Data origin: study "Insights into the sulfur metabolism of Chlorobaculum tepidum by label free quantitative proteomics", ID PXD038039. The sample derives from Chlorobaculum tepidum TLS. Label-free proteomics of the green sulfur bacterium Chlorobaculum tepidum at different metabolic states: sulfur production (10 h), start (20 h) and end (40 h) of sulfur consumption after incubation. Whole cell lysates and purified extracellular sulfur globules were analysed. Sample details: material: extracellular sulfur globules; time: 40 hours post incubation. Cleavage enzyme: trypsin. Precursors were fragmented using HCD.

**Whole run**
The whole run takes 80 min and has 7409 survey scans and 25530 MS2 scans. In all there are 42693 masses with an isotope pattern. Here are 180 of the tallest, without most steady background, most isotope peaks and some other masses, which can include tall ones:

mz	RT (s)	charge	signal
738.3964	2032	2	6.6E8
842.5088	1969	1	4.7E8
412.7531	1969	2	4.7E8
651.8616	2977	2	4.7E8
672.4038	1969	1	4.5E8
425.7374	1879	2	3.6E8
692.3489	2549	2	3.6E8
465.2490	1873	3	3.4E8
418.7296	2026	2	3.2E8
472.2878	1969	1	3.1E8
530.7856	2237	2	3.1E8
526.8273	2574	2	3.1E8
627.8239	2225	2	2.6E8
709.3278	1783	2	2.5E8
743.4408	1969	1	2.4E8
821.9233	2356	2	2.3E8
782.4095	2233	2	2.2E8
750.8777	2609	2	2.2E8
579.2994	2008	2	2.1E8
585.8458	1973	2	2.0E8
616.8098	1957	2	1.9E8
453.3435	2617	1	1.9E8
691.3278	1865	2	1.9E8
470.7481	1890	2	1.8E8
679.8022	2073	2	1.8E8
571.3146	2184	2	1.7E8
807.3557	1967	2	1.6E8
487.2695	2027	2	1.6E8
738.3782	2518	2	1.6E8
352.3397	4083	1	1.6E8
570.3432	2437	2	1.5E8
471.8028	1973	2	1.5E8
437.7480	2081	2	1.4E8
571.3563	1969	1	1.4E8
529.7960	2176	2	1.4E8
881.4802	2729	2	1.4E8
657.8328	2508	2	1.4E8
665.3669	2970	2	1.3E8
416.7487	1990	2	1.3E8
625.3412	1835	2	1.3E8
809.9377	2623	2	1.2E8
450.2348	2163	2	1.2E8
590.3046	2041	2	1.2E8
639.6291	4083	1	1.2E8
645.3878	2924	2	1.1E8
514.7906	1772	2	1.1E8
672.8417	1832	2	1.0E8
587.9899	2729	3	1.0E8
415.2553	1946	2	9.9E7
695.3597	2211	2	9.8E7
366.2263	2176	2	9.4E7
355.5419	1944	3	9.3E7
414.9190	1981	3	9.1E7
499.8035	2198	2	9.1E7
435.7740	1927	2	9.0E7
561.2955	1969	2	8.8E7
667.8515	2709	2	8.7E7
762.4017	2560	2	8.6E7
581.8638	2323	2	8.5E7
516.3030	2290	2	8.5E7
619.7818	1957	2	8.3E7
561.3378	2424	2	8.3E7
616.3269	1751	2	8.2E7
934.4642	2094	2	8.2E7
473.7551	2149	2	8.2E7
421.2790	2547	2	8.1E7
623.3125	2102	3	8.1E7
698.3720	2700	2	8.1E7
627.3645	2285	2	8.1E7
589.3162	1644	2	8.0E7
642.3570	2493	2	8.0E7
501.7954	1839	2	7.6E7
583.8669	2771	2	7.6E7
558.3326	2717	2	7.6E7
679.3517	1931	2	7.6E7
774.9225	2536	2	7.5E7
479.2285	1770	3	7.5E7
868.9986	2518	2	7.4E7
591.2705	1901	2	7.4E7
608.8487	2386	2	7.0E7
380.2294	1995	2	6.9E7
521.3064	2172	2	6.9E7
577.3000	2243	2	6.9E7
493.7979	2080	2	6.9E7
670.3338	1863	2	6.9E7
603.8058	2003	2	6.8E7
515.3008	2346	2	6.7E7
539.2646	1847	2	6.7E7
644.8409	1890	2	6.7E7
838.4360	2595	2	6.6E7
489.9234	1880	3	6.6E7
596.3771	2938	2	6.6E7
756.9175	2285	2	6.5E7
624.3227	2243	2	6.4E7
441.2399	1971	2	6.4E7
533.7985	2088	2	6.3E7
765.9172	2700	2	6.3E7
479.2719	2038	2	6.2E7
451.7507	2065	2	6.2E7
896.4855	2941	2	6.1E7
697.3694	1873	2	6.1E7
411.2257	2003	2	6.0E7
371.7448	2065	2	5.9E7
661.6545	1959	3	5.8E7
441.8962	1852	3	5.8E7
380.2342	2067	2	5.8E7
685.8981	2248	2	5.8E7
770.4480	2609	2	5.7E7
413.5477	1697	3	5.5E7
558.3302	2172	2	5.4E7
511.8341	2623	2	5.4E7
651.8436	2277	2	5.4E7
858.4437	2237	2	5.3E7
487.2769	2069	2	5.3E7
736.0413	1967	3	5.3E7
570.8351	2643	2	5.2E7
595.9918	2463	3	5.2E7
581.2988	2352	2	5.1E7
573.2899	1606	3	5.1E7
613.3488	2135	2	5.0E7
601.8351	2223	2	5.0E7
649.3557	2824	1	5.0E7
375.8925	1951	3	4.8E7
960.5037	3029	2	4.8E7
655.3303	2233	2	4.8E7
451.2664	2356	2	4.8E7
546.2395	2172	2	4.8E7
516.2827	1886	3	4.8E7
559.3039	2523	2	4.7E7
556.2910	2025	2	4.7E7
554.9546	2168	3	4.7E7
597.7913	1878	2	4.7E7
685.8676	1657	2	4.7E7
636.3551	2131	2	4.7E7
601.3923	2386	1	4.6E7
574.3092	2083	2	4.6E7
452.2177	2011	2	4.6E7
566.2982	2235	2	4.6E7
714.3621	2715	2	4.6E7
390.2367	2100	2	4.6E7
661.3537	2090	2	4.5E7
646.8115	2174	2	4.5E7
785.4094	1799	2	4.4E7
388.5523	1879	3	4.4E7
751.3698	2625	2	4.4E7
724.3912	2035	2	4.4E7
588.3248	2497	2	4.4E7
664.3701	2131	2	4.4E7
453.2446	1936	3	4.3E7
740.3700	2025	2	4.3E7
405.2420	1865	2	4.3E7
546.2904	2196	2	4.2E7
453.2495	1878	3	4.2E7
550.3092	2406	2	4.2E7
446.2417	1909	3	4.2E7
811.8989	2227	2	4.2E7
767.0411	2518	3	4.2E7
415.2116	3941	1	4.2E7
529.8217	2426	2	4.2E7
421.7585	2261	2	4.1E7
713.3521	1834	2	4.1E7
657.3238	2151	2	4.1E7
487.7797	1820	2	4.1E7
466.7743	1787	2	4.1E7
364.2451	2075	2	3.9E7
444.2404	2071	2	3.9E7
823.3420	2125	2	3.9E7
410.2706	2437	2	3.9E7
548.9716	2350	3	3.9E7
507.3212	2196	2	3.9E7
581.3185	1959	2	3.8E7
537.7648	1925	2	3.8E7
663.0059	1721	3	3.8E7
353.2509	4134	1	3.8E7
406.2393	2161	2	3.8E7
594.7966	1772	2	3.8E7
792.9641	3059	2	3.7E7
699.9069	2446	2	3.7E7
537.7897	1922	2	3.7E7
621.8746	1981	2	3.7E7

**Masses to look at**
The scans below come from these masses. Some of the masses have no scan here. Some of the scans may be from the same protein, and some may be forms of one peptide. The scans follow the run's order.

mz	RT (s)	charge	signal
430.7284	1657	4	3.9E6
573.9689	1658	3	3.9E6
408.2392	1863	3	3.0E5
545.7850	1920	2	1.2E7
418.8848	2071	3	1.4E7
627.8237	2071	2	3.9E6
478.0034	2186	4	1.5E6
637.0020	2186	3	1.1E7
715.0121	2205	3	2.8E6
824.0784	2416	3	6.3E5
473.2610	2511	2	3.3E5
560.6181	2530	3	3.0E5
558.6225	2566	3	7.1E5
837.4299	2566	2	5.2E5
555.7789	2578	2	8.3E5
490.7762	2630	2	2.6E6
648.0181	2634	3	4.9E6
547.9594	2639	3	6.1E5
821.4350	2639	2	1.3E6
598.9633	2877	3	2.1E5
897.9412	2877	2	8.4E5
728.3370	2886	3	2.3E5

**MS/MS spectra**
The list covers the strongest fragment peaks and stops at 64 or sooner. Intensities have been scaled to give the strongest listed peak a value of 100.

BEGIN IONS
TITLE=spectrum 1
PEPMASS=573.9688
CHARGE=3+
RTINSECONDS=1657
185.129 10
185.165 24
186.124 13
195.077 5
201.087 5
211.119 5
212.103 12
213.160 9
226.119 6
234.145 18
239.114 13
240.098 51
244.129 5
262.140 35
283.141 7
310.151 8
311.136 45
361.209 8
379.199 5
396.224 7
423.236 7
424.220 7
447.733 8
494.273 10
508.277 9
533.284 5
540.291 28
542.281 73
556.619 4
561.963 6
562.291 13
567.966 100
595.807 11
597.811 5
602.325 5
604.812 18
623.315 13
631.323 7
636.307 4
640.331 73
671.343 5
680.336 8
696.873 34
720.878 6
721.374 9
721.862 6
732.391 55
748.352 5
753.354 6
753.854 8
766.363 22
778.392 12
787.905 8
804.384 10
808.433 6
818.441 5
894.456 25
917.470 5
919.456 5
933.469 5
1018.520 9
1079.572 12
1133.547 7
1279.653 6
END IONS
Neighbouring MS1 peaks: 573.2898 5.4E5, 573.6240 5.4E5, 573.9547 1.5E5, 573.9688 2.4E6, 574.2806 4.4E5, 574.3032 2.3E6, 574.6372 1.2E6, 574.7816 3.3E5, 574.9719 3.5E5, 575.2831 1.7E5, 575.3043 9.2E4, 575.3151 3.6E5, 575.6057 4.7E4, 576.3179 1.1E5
Identified fragments: 262.140 (y2 +DK), 361.209 (y3 +V), 508.277 (y4 +F), 766.363 (y6 +EE), 894.456 (y7 +K), 447.733 (y7²⁺), 1079.572 (y9 +GK), 540.291 (y9²⁺), 604.812 (y10²⁺ +E), 1279.653 (y11 +A), 640.331 (y11²⁺), 696.873 (y12²⁺ +L), 732.391 (y13²⁺ +A), 244.129 (y2-H2O), 748.352 (y6-H2O), 595.807 (y10-H2O²⁺), 631.323 (y11-H2O²⁺), 787.905 (y14-NH3²⁺), 239.114 (b2-H2O), 240.098 (b2-NH3), 310.151 (b3-H2O), 311.136 (b3-NH3), 423.236 (b4-H2O), 424.220 (b4-NH3), 494.273 (b5-H2O), 623.315 (b6-H2O), 808.433 (b8-H2O), 533.284 (b10-H2O²⁺), 597.811 (b11-H2O²⁺), 671.343 (b12-H2O²⁺), 720.878 (b13-H2O²⁺), 721.374 (b13-NH3²⁺), 778.392 (b14-H2O²⁺), 567.966 (p-H2O³⁺), 185.129 (internal AL), 186.124 (internal GK), 201.087 (internal AE)
Proposed peptides:
  QQALAEGKKEEFVDK (0.99)
Protein: Elongation factor Ts (tsf, Q8KBK7)

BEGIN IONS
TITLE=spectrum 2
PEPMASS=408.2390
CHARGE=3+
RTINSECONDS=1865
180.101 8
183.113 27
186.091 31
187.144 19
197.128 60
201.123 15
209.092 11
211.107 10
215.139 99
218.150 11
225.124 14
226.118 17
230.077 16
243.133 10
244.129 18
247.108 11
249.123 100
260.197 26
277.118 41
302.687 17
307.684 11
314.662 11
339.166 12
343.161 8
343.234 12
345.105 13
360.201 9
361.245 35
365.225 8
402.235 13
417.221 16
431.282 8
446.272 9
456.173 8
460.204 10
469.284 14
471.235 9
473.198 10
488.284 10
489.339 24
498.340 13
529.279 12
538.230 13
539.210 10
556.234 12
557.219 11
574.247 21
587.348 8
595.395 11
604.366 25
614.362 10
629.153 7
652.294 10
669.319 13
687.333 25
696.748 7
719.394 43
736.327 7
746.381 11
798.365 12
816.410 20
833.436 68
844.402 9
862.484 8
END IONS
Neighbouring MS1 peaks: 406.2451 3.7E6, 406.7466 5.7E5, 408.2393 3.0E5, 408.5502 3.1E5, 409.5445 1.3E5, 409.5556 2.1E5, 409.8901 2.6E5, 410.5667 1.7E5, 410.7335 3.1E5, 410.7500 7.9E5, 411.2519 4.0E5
Identified fragments: 498.340 (y4), 595.395 (y5 +P), 469.284 (y8²⁺ +GER), 365.225 (y9³⁺ +R), 314.662 (b5²⁺), 402.235 (p-H2O³⁺)
Proposed peptides:
  ERGERPPLLR (0.90)
Protein: CRISPR-associated protein, CT1976 family (CT1976, Q8KB22)
Another precursor seems to contribute: FELNDDKTIK (3+), giving 260.197 (y2), 277.118 (b2), 361.245 (y3), 489.339 (y4), 604.366 (y5), 719.394 (y6), 833.436 (y7)

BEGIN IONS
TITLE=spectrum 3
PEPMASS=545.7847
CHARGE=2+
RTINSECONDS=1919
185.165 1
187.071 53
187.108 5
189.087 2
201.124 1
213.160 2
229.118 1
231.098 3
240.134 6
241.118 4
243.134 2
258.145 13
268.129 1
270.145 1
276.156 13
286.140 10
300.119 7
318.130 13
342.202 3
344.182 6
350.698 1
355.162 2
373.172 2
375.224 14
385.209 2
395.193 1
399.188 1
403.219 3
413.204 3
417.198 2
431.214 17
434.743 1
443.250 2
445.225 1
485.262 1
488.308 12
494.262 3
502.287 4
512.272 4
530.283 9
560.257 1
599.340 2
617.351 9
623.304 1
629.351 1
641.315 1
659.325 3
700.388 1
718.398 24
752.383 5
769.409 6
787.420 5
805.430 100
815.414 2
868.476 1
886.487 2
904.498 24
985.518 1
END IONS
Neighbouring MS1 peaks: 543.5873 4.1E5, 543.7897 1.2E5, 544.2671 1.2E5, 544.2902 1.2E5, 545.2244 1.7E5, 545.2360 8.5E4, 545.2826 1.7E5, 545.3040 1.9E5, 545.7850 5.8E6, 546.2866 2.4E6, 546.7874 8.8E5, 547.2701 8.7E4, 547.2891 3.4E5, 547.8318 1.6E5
Identified fragments: 276.156 (y2 +EK), 375.224 (y3 +V), 488.308 (y4 +L), 617.351 (y5 +E), 718.398 (y6 +T), 805.430 (y7 +S), 403.219 (y7²⁺), 904.498 (y8 +V), 187.071 (b2 +DA), 286.140 (b3 +V), 373.172 (b4 +S), 815.414 (b8), 599.340 (y5-H2O), 700.388 (y6-H2O), 350.698 (y6-H2O²⁺), 787.420 (y7-H2O), 886.487 (y8-H2O), 268.129 (b3-H2O), 355.162 (b4-H2O), 258.145 (a3), 185.165 (internal LV-CO), 187.108 (internal VS), 189.087 (internal ST), 201.124 (internal VE-CO), 213.160 (internal LV), 229.118 (internal VE), 231.098 (internal TE), 243.134 (internal EL), 300.119 (internal STE-H2O), 318.130 (internal STE), 342.202 (internal ELV), 344.182 (internal TEL), 417.198 (internal VSTE), 431.214 (internal STEL), 443.250 (internal TELV)
Proposed peptides:
  DAVSTELVEK (0.99)
Protein: Elongation factor Ts (tsf, Q8KBK7)

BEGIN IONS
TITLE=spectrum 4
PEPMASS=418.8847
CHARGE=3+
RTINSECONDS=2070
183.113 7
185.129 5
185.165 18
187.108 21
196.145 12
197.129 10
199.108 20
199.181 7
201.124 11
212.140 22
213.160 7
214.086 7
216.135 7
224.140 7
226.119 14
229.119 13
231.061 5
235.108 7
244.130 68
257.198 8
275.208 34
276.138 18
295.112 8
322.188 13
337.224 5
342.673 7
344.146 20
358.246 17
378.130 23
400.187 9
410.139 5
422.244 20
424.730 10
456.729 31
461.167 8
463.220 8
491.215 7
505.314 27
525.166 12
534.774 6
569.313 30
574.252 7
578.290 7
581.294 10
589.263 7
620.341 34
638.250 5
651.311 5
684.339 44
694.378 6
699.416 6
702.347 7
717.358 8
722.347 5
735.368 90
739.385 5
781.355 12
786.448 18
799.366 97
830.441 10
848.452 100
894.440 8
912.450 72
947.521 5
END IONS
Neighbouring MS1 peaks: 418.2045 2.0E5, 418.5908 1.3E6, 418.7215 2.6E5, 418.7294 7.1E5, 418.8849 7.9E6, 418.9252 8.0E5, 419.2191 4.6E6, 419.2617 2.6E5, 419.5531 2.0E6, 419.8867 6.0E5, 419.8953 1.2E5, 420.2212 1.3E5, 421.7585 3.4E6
Identified fragments: 275.208 (y2 +KK), 422.244 (y3 +M(+15.99)), 569.313 (y4 +F), 684.339 (y5 +D), 342.673 (y5²⁺), 799.366 (y6 +D), 400.187 (y6²⁺), 912.450 (y7 +L), 456.729 (y7²⁺), 534.774 (y9²⁺ +GV), 578.290 (y10²⁺ +S), 187.108 (b2 +VS), 244.130 (b3 +G), 257.198 (y2-H2O), 358.246 (y3-CH4SO), 505.314 (y4-CH4SO), 620.341 (y5-CH4SO), 735.368 (y6-CH4SO), 781.355 (y6-H2O), 848.452 (y7-CH4SO), 894.440 (y7-H2O), 424.730 (y7-CH4SO²⁺), 947.521 (y8-CH4SO), 226.119 (b3-H2O), 216.135 (a3), 185.165 (internal VL-CO), 201.124 (internal LD-CO), 213.160 (internal VL), 229.119 (internal LD), 231.061 (internal DD), 276.138 (internal M(+15.99)K), 295.112 (internal FM(+15.99)), 344.146 (internal LDD), 378.130 (internal DDF), 410.139 (internal DFM(+15.99)), 491.215 (internal LDDF), 525.166 (internal DDFM(+15.99))
Proposed peptides:
  VSGVLDDFM(+15.99)KK (0.99)
Protein: Elongation factor Ts (tsf, Q8KBK7)

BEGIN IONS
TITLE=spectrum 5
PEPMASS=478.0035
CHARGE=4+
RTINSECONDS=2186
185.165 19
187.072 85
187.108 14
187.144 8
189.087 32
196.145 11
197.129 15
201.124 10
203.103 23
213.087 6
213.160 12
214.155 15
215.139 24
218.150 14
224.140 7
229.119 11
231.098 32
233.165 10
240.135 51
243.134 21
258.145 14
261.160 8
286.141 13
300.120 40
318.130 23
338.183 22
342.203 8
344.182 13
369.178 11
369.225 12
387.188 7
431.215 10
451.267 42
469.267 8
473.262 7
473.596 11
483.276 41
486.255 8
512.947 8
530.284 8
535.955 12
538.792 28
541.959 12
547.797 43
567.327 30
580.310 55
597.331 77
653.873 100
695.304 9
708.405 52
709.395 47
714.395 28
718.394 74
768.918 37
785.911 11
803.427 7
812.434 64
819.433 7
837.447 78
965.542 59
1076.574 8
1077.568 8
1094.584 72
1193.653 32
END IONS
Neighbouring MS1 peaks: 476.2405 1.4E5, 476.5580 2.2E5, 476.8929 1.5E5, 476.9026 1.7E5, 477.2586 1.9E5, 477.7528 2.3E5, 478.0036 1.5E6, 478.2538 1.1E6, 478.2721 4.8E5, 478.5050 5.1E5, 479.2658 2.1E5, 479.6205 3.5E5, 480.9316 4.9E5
Compared with scan 3, this peptide measures about 818.43 Da heavier. Shared peaks include scan 3's b2 and b3. Shifted by that mass, divided by the ion's charge: that scan's y2 to 1094.584 (y8 here), y3 to 1193.653 (y9 here), y7²⁺ to 812.434 (y13²⁺ here).
Identified fragments: 338.183 (y2 +YR), 451.267 (y3 +I), 580.310 (y4 +E), 708.405 (y5 +K), 837.447 (y6 +E), 965.542 (y7 +K), 483.276 (y7²⁺), 1094.584 (y8 +E), 547.797 (y8²⁺), 1193.653 (y9 +V), 597.331 (y9²⁺), 653.873 (y10²⁺ +L), 718.394 (y11²⁺ +E), 768.918 (y12²⁺ +T), 512.947 (y12³⁺), 812.434 (y13²⁺ +S), 541.959 (y13³⁺), 187.072 (b2 +DA), 286.141 (b3 +V), 819.433 (y6-H2O), 1076.574 (y8-H2O), 1077.568 (y8-NH3), 538.792 (y8-H2O²⁺), 709.395 (y11-H2O²⁺), 803.427 (y13-H2O²⁺), 258.145 (a3), 185.165 (internal LV-CO), 187.108 (internal VS), 189.087 (internal ST), 201.124 (internal VE-CO), 203.103 (internal TE-CO), 213.087 (internal TE-H2O), 213.160 (internal LV), 215.139 (internal EL-CO), 229.119 (internal VE), 231.098 (internal TE), 243.134 (internal EL), 300.120 (internal STE-H2O), 318.130 (internal STE), 342.203 (internal ELV), 344.182 (internal TEL), 369.178 (internal EKE-H2O), 387.188 (internal EKE), 431.215 (internal STEL), 486.255 (internal VEKE)
Proposed peptides:
  DAVSTELVEKEKEIYR (0.99)
Protein: Elongation factor Ts (tsf, Q8KBK7)

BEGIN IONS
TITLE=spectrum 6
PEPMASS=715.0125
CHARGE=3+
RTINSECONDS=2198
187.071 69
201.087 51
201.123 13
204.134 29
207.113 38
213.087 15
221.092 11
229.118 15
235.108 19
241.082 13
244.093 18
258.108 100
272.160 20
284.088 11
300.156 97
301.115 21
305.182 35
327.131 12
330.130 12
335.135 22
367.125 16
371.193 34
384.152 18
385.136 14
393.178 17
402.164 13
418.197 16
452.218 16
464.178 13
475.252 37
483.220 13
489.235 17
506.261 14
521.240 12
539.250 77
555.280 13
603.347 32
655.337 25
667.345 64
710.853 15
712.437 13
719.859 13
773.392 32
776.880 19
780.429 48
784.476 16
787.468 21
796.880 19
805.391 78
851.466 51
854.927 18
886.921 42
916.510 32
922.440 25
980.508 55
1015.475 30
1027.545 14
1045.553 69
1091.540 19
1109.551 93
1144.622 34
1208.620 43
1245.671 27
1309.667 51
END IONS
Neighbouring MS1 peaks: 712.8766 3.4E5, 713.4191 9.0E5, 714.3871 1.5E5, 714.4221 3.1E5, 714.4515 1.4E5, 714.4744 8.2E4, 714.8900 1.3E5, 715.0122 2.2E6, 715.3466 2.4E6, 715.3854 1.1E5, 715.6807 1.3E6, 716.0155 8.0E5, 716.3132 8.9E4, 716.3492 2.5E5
Identified fragments: 204.134 (y2 +GK), 305.182 (y3 +T), 452.218 (y4 +M(+15.99)), 539.250 (y5 +S), 667.345 (y6 +K), 780.429 (y7 +L), 851.466 (y8 +A), 980.508 (y9 +E), 1109.551 (y10 +E), 555.280 (y10²⁺), 1208.620 (y11 +V), 1309.667 (y12 +T), 655.337 (y12²⁺), 719.859 (y13²⁺ +E), 776.880 (y14²⁺ +N), 805.391 (y15²⁺ +G), 886.921 (y16²⁺ +Y), 922.440 (y17²⁺ +A), 1015.475 (y19²⁺ +GE), 300.156 (b3 +LGE), 371.193 (b4 +A), 475.252 (y5-CH4SO), 521.240 (y5-H2O), 603.347 (y6-CH4SO), 787.468 (y8-CH4SO), 916.510 (y9-CH4SO), 1045.553 (y10-CH4SO), 1091.540 (y10-H2O), 1144.622 (y11-CH4SO), 1245.671 (y12-CH4SO), 710.853 (y13-H2O²⁺), 773.392 (y15-CH4SO²⁺), 796.880 (y15-NH3²⁺), 854.927 (y16-CH4SO²⁺), 272.160 (a3), 187.071 (internal GE), 201.087 (internal EA), 201.123 (internal TV), 207.113 (internal AY-CO), 221.092 (internal YG), 229.118 (internal VE), 235.108 (internal AY), 244.093 (internal NE), 258.108 (internal GEA), 301.115 (internal GNE), 330.130 (internal EEA), 335.135 (internal YGN), 402.164 (internal GNET), 464.178 (internal YGNE)
Proposed peptides:
  LGEAYGNETVEEALKSM(+15.99)TGK (0.99)
Protein: Elongation factor Ts (tsf, Q8KBK7)

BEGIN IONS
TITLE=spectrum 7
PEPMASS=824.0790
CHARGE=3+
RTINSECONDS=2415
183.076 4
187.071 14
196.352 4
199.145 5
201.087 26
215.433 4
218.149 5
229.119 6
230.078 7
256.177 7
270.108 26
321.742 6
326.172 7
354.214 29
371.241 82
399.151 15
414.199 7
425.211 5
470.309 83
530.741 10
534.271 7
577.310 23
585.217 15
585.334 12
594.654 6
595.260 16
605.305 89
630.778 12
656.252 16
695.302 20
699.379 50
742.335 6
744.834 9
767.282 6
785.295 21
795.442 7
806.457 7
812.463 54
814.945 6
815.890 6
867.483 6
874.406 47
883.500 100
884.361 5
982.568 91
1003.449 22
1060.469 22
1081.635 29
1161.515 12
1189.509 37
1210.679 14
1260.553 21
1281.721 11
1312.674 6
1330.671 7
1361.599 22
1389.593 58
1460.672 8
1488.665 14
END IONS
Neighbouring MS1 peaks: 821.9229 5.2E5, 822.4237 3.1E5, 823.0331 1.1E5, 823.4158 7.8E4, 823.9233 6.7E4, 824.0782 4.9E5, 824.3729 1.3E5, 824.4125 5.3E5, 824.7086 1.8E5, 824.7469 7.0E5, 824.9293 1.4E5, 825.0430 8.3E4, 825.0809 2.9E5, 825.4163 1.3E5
Identified fragments: 371.241 (y3 +PVR), 470.309 (y4 +V), 585.334 (y5 +D), 699.379 (y6 +N), 812.463 (y7 +L), 883.500 (y8 +A), 982.568 (y9 +V), 1081.635 (y10 +V), 1210.679 (y11 +E), 1281.721 (y12 +A), 256.177 (b2 +VR), 534.271 (b4 +DY), 605.305 (b5 +A), 874.406 (b8 +PGD), 1003.449 (b9 +E), 1060.469 (b10 +G), 530.741 (b10²⁺), 1189.509 (b11 +E), 595.260 (b11²⁺), 1260.553 (b12 +A), 630.778 (b12²⁺), 1389.593 (b13 +E), 695.302 (b13²⁺), 1488.665 (b14 +V), 744.834 (b14²⁺), 354.214 (y3-NH3), 795.442 (y7-NH3), 577.310 (a5), 1161.515 (a11), 1361.599 (a13), 1460.672 (a14), 183.076 (internal EA-H2O), 187.071 (internal EG), 199.145 (internal VV), 201.087 (internal EA), 229.119 (internal EV), 230.078 (internal ND), 270.108 (internal PGD), 399.151 (internal PGDE), 414.199 (internal ALND), 585.217 (internal PGDEGE)
Proposed peptides:
  VRDYAPGDEGEAEVVALNDVPVR (0.99)
Protein: CRISPR-associated protein, CT1976 family (CT1976, Q8KB22)

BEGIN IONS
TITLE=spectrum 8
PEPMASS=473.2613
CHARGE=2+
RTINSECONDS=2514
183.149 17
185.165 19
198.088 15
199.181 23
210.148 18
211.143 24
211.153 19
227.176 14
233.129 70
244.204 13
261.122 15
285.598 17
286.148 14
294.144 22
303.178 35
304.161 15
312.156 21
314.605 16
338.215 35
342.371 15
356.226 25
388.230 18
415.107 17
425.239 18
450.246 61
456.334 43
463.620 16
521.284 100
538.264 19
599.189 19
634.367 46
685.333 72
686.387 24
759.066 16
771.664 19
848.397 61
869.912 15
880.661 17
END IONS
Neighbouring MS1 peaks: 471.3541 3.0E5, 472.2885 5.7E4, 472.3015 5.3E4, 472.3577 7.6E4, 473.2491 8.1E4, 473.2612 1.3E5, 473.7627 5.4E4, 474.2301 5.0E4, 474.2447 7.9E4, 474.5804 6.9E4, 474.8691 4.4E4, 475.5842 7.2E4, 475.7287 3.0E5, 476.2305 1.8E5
Identified fragments: 303.178 (y2 +QR), 450.246 (y3 +F), 521.284 (y4 +A), 634.367 (y5 +L), 312.156 (b3 +(-17.03)-QTV), 425.239 (b4 +L), 286.148 (y2-NH3), 294.144 (b3-H2O)
Proposed peptides:
  (-17.03)-QTVLAFQR (0.99)
Protein: CRISPR-associated protein, CT1976 family (CT1976, Q8KB22)

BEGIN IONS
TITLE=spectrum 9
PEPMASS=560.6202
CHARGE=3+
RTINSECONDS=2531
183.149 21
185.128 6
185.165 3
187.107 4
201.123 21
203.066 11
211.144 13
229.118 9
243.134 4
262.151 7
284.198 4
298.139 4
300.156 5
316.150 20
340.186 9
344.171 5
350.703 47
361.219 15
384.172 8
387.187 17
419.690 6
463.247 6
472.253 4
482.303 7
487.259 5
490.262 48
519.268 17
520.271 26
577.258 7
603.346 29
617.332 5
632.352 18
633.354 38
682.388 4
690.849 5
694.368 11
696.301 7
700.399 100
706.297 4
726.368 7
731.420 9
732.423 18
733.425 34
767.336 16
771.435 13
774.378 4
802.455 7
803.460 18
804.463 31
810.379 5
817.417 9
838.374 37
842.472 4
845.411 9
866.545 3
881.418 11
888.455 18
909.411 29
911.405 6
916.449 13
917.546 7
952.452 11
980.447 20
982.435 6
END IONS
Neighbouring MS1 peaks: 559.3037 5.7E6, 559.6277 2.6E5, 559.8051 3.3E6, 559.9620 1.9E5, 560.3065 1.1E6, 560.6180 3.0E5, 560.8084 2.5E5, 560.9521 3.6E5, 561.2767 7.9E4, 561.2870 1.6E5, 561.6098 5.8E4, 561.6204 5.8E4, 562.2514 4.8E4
Identified fragments: no ion series assigned
Proposed peptides: no confident match

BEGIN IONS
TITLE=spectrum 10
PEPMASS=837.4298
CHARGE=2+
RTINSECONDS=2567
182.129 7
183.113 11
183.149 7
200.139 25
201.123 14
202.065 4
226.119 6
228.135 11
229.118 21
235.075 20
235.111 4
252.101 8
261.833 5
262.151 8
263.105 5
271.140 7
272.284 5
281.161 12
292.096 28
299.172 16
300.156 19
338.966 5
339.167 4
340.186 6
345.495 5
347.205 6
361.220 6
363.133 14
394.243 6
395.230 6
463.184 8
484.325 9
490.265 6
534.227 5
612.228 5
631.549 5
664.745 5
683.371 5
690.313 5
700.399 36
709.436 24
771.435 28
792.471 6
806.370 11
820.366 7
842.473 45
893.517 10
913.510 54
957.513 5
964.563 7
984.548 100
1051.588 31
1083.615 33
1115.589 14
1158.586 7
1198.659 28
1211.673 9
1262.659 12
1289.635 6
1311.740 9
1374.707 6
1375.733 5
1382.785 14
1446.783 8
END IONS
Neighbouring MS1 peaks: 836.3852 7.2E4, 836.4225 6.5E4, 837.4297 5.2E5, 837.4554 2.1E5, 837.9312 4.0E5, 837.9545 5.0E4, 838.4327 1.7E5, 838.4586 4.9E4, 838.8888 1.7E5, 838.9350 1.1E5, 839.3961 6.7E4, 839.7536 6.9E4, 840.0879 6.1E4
Identified fragments: 262.151 (y2 +SR), 361.220 (y3 +V), 490.265 (y4 +E), 700.399 (y6 +PI), 771.435 (y7 +A), 842.473 (y8 +A), 913.510 (y9 +A), 984.548 (y10 +A), 1083.615 (y11 +V), 1211.673 (y12 +Q), 1374.707 (y13 +M(+31.99)), 229.118 (b2 +DL), 300.156 (b3 +A), 463.184 (b4 +M(+31.99)), 690.313 (b6 +QV), 683.371 (y6-NH3), 201.123 (a2), 200.139 (internal QV-CO), 228.135 (internal QV), 235.075 (internal AM(+31.99)), 292.096 (internal M(+31.99)Q), 299.172 (internal QVA), 340.186 (internal PIE), 363.133 (internal AM(+31.99)Q)
Proposed peptides:
  DLAM(+31.99)QVAAAAPIEVSR (0.90)
Protein: Elongation factor Ts (tsf, Q8KBK7)

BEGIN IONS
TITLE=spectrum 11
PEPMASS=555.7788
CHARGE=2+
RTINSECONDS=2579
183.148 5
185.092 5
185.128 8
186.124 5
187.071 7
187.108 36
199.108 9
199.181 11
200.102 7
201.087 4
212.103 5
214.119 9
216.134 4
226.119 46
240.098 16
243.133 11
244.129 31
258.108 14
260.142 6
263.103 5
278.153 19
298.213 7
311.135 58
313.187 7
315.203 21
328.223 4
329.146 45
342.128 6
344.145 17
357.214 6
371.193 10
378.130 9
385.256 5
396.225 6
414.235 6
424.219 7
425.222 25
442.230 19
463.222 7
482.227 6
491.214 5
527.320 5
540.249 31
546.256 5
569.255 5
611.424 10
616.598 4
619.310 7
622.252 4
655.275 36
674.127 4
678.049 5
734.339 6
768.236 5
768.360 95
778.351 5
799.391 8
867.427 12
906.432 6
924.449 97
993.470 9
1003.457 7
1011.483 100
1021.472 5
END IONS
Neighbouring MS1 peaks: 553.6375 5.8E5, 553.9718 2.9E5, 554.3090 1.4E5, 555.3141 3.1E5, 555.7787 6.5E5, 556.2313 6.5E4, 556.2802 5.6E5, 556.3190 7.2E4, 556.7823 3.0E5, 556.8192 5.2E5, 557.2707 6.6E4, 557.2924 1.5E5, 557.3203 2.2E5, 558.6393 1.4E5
Relative to scan 4, the neutral mass is about 144.09 Da lighter. The peaks in common include scan 4's b2 and b3. Shifted by that mass: scan 4's y3 to 278.153 (y2 here), y4 to 425.222 (y3 here), y5 to 540.249 (y4 here), y6 to 655.275 (y5 here), y7 to 768.360 (y6 here).
Identified fragments: 278.153 (y2 +MK), 425.222 (y3 +F), 540.249 (y4 +D), 655.275 (y5 +D), 768.360 (y6 +L), 867.427 (y7 +V), 924.449 (y8 +G), 1011.483 (y9 +S), 187.108 (b2 +VS), 244.129 (b3 +G), 260.142 (y2-H2O), 906.432 (y8-H2O), 993.470 (y9-H2O), 226.119 (b3-H2O), 216.134 (a3), 263.103 (internal DF), 344.145 (internal LDD), 357.214 (internal SGVL), 378.130 (internal DDF), 491.214 (internal LDDF)
Proposed peptides:
  VSGVLDDFMK (0.99)
Protein: Elongation factor Ts (tsf, Q8KBK7)

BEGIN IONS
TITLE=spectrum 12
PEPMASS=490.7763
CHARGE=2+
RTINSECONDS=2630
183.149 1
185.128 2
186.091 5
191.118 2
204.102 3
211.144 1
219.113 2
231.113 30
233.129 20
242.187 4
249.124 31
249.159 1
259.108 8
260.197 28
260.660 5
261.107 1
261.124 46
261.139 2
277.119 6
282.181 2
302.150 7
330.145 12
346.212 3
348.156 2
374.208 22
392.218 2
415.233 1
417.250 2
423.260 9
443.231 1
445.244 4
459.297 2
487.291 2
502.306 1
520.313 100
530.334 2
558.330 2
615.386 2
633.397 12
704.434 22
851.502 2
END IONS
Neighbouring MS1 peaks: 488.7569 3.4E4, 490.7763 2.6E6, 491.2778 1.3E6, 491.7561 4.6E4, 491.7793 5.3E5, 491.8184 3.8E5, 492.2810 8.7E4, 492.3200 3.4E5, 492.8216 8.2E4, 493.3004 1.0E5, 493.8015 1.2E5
Identified fragments: 260.197 (y2 +IK), 423.260 (y3 +Y), 520.313 (y4 +P), 260.660 (y4²⁺), 633.397 (y5 +L), 704.434 (y6 +A), 851.502 (y7 +F), 277.119 (b2 +EF), 348.156 (b3 +A), 242.187 (y2-H2O), 502.306 (y4-H2O), 259.108 (b2-H2O), 330.145 (b3-H2O), 443.231 (b4-H2O), 249.124 (a2), 183.149 (internal LP-CO), 185.128 (internal AL), 191.118 (internal FA-CO), 211.144 (internal LP), 219.113 (internal FA), 233.129 (internal PY-CO), 261.124 (internal PY), 282.181 (internal ALP), 374.208 (internal LPY), 445.244 (internal ALPY), 487.291 (internal LPYI)
Proposed peptides:
  EFALPYIK (0.99)
Protein: Uroporphyrinogen decarboxylase (hemE, Q8KAW2)

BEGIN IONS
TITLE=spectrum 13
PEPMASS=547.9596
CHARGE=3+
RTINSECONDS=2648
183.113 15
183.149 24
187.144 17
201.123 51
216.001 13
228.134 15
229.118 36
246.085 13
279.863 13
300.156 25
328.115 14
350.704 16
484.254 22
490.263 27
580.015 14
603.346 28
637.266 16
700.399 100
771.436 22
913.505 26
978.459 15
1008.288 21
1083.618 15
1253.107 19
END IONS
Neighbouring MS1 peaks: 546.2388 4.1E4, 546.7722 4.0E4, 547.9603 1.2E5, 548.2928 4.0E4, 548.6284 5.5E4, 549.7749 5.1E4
Compared with scan 10, the neutral mass is about 31.99 Da lighter. The peaks in common include scan 10's b2, b3, y4, y6, y7, y9 and y11.
Identified fragments: 490.263 (y4), 603.346 (y5 +I), 700.399 (y6 +P), 350.704 (y6²⁺), 771.436 (y7 +A), 913.505 (y9 +AA), 1083.618 (y11 +VA), 229.118 (b2 +DL), 300.156 (b3 +A), 201.123 (a2), 228.134 (internal QV)
Proposed peptides:
  DLAMQVAAAAPIEVSR (0.99)
Protein: Elongation factor Ts (tsf, Q8KBK7)

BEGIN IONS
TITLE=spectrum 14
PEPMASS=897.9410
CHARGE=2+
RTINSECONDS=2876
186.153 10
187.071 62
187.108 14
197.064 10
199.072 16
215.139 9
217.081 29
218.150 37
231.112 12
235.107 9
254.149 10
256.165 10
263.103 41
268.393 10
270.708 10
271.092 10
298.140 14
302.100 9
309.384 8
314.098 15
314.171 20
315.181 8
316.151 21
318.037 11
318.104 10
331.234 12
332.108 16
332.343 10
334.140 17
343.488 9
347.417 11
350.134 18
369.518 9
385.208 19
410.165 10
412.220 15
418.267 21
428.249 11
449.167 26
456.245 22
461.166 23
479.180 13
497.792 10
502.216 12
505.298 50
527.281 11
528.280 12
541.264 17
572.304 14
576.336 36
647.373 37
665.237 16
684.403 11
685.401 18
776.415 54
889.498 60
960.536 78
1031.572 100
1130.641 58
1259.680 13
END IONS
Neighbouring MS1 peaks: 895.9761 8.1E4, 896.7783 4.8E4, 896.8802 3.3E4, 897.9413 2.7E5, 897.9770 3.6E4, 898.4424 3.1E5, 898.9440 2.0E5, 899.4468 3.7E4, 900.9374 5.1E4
Identified fragments: 218.150 (y2 +AK), 331.234 (y3 +I), 418.267 (y4 +S), 505.298 (y5 +S), 576.336 (y6 +A), 647.373 (y7 +A), 776.415 (y8 +E), 889.498 (y9 +L), 960.536 (y10 +A), 1031.572 (y11 +A), 1130.641 (y12 +V), 1259.680 (y13 +E), 187.071 (b2 +GE), 334.140 (b3 +F), 449.167 (b4 +D), 665.237 (b6 +SE), 199.072 (internal SE-H2O), 217.081 (internal SE), 235.107 (internal FD-CO), 256.165 (internal AAL), 263.103 (internal FD), 298.140 (internal SEV-H2O), 314.098 (internal DSE-H2O), 314.171 (internal ALE), 316.151 (internal SEV), 332.108 (internal DSE), 350.134 (internal FDS), 385.208 (internal AALE), 479.180 (internal EFDS)
Proposed peptides:
  GEFDSEVAALEAASSIAK (0.99)
Protein: CRISPR-associated protein, CT1976 family (CT1976, Q8KB22)

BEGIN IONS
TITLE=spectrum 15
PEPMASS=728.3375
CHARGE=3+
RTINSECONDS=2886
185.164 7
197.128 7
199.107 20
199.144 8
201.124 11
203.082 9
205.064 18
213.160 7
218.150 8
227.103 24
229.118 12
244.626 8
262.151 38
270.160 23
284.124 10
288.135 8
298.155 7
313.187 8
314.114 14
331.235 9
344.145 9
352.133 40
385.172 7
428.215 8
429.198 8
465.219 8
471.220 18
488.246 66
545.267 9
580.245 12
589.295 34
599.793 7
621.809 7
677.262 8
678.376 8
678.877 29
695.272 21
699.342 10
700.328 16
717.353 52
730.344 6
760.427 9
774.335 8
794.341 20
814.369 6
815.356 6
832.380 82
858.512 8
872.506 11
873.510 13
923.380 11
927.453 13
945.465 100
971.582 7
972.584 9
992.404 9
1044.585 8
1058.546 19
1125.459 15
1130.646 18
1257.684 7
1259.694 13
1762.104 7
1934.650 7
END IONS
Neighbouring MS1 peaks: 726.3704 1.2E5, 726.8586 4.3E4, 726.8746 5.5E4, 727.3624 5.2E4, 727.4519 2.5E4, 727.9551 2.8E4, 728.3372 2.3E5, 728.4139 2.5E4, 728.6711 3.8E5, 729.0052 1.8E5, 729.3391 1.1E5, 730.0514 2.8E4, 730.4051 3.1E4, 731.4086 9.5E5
Identified fragments: no ion series assigned
Proposed peptides: unidentified

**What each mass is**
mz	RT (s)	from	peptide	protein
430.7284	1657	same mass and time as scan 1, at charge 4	QQALAEGKKEEFVDK	tsf
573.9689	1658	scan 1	QQALAEGKKEEFVDK	tsf
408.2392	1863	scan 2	ERGERPPLLR	CRISPR-associated protein, CT1976 family (Q8KB22)
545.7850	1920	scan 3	DAVSTELVEK	tsf
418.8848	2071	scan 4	VSGVLDDFM(+15.99)KK	tsf
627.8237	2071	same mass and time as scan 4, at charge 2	VSGVLDDFM(+15.99)KK	tsf
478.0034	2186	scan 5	DAVSTELVEKEKEIYR	tsf
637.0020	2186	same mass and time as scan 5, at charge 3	DAVSTELVEKEKEIYR	tsf
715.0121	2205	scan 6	LGEAYGNETVEEALKSM(+15.99)TGK	tsf
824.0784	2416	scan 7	VRDYAPGDEGEAEVVALNDVPVR	CRISPR-associated protein, CT1976 family (Q8KB22)
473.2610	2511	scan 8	(-17.03)-QTVLAFQR	CRISPR-associated protein, CT1976 family (Q8KB22)
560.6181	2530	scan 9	unassigned	-
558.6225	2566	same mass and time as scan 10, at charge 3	DLAM(+31.99)QVAAAAPIEVSR	tsf
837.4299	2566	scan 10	DLAM(+31.99)QVAAAAPIEVSR	tsf
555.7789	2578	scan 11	VSGVLDDFMK	tsf
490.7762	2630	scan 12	EFALPYIK	hemE
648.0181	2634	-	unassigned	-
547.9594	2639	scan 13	DLAMQVAAAAPIEVSR	tsf
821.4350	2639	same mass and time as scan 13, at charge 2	DLAMQVAAAAPIEVSR	tsf
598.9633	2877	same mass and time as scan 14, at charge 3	GEFDSEVAALEAASSIAK	CRISPR-associated protein, CT1976 family (Q8KB22)
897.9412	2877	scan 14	GEFDSEVAALEAASSIAK	CRISPR-associated protein, CT1976 family (Q8KB22)
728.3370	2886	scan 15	unassigned	-

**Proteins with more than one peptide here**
- Scans 1, 3, 4, 5, 6, 10, 11 and 13: 7 peptides of Elongation factor Ts (tsf, Q8KBK7). These scans cover residues 118-137, 187-233 and 261-271 of its 288 residues.
- Scans 2, 7, 8 and 14: 4 peptides of CRISPR-associated protein, CT1976 family (CT1976, Q8KB22). These scans cover residues 63-80, 168-185 and 195-217 of its 238 residues.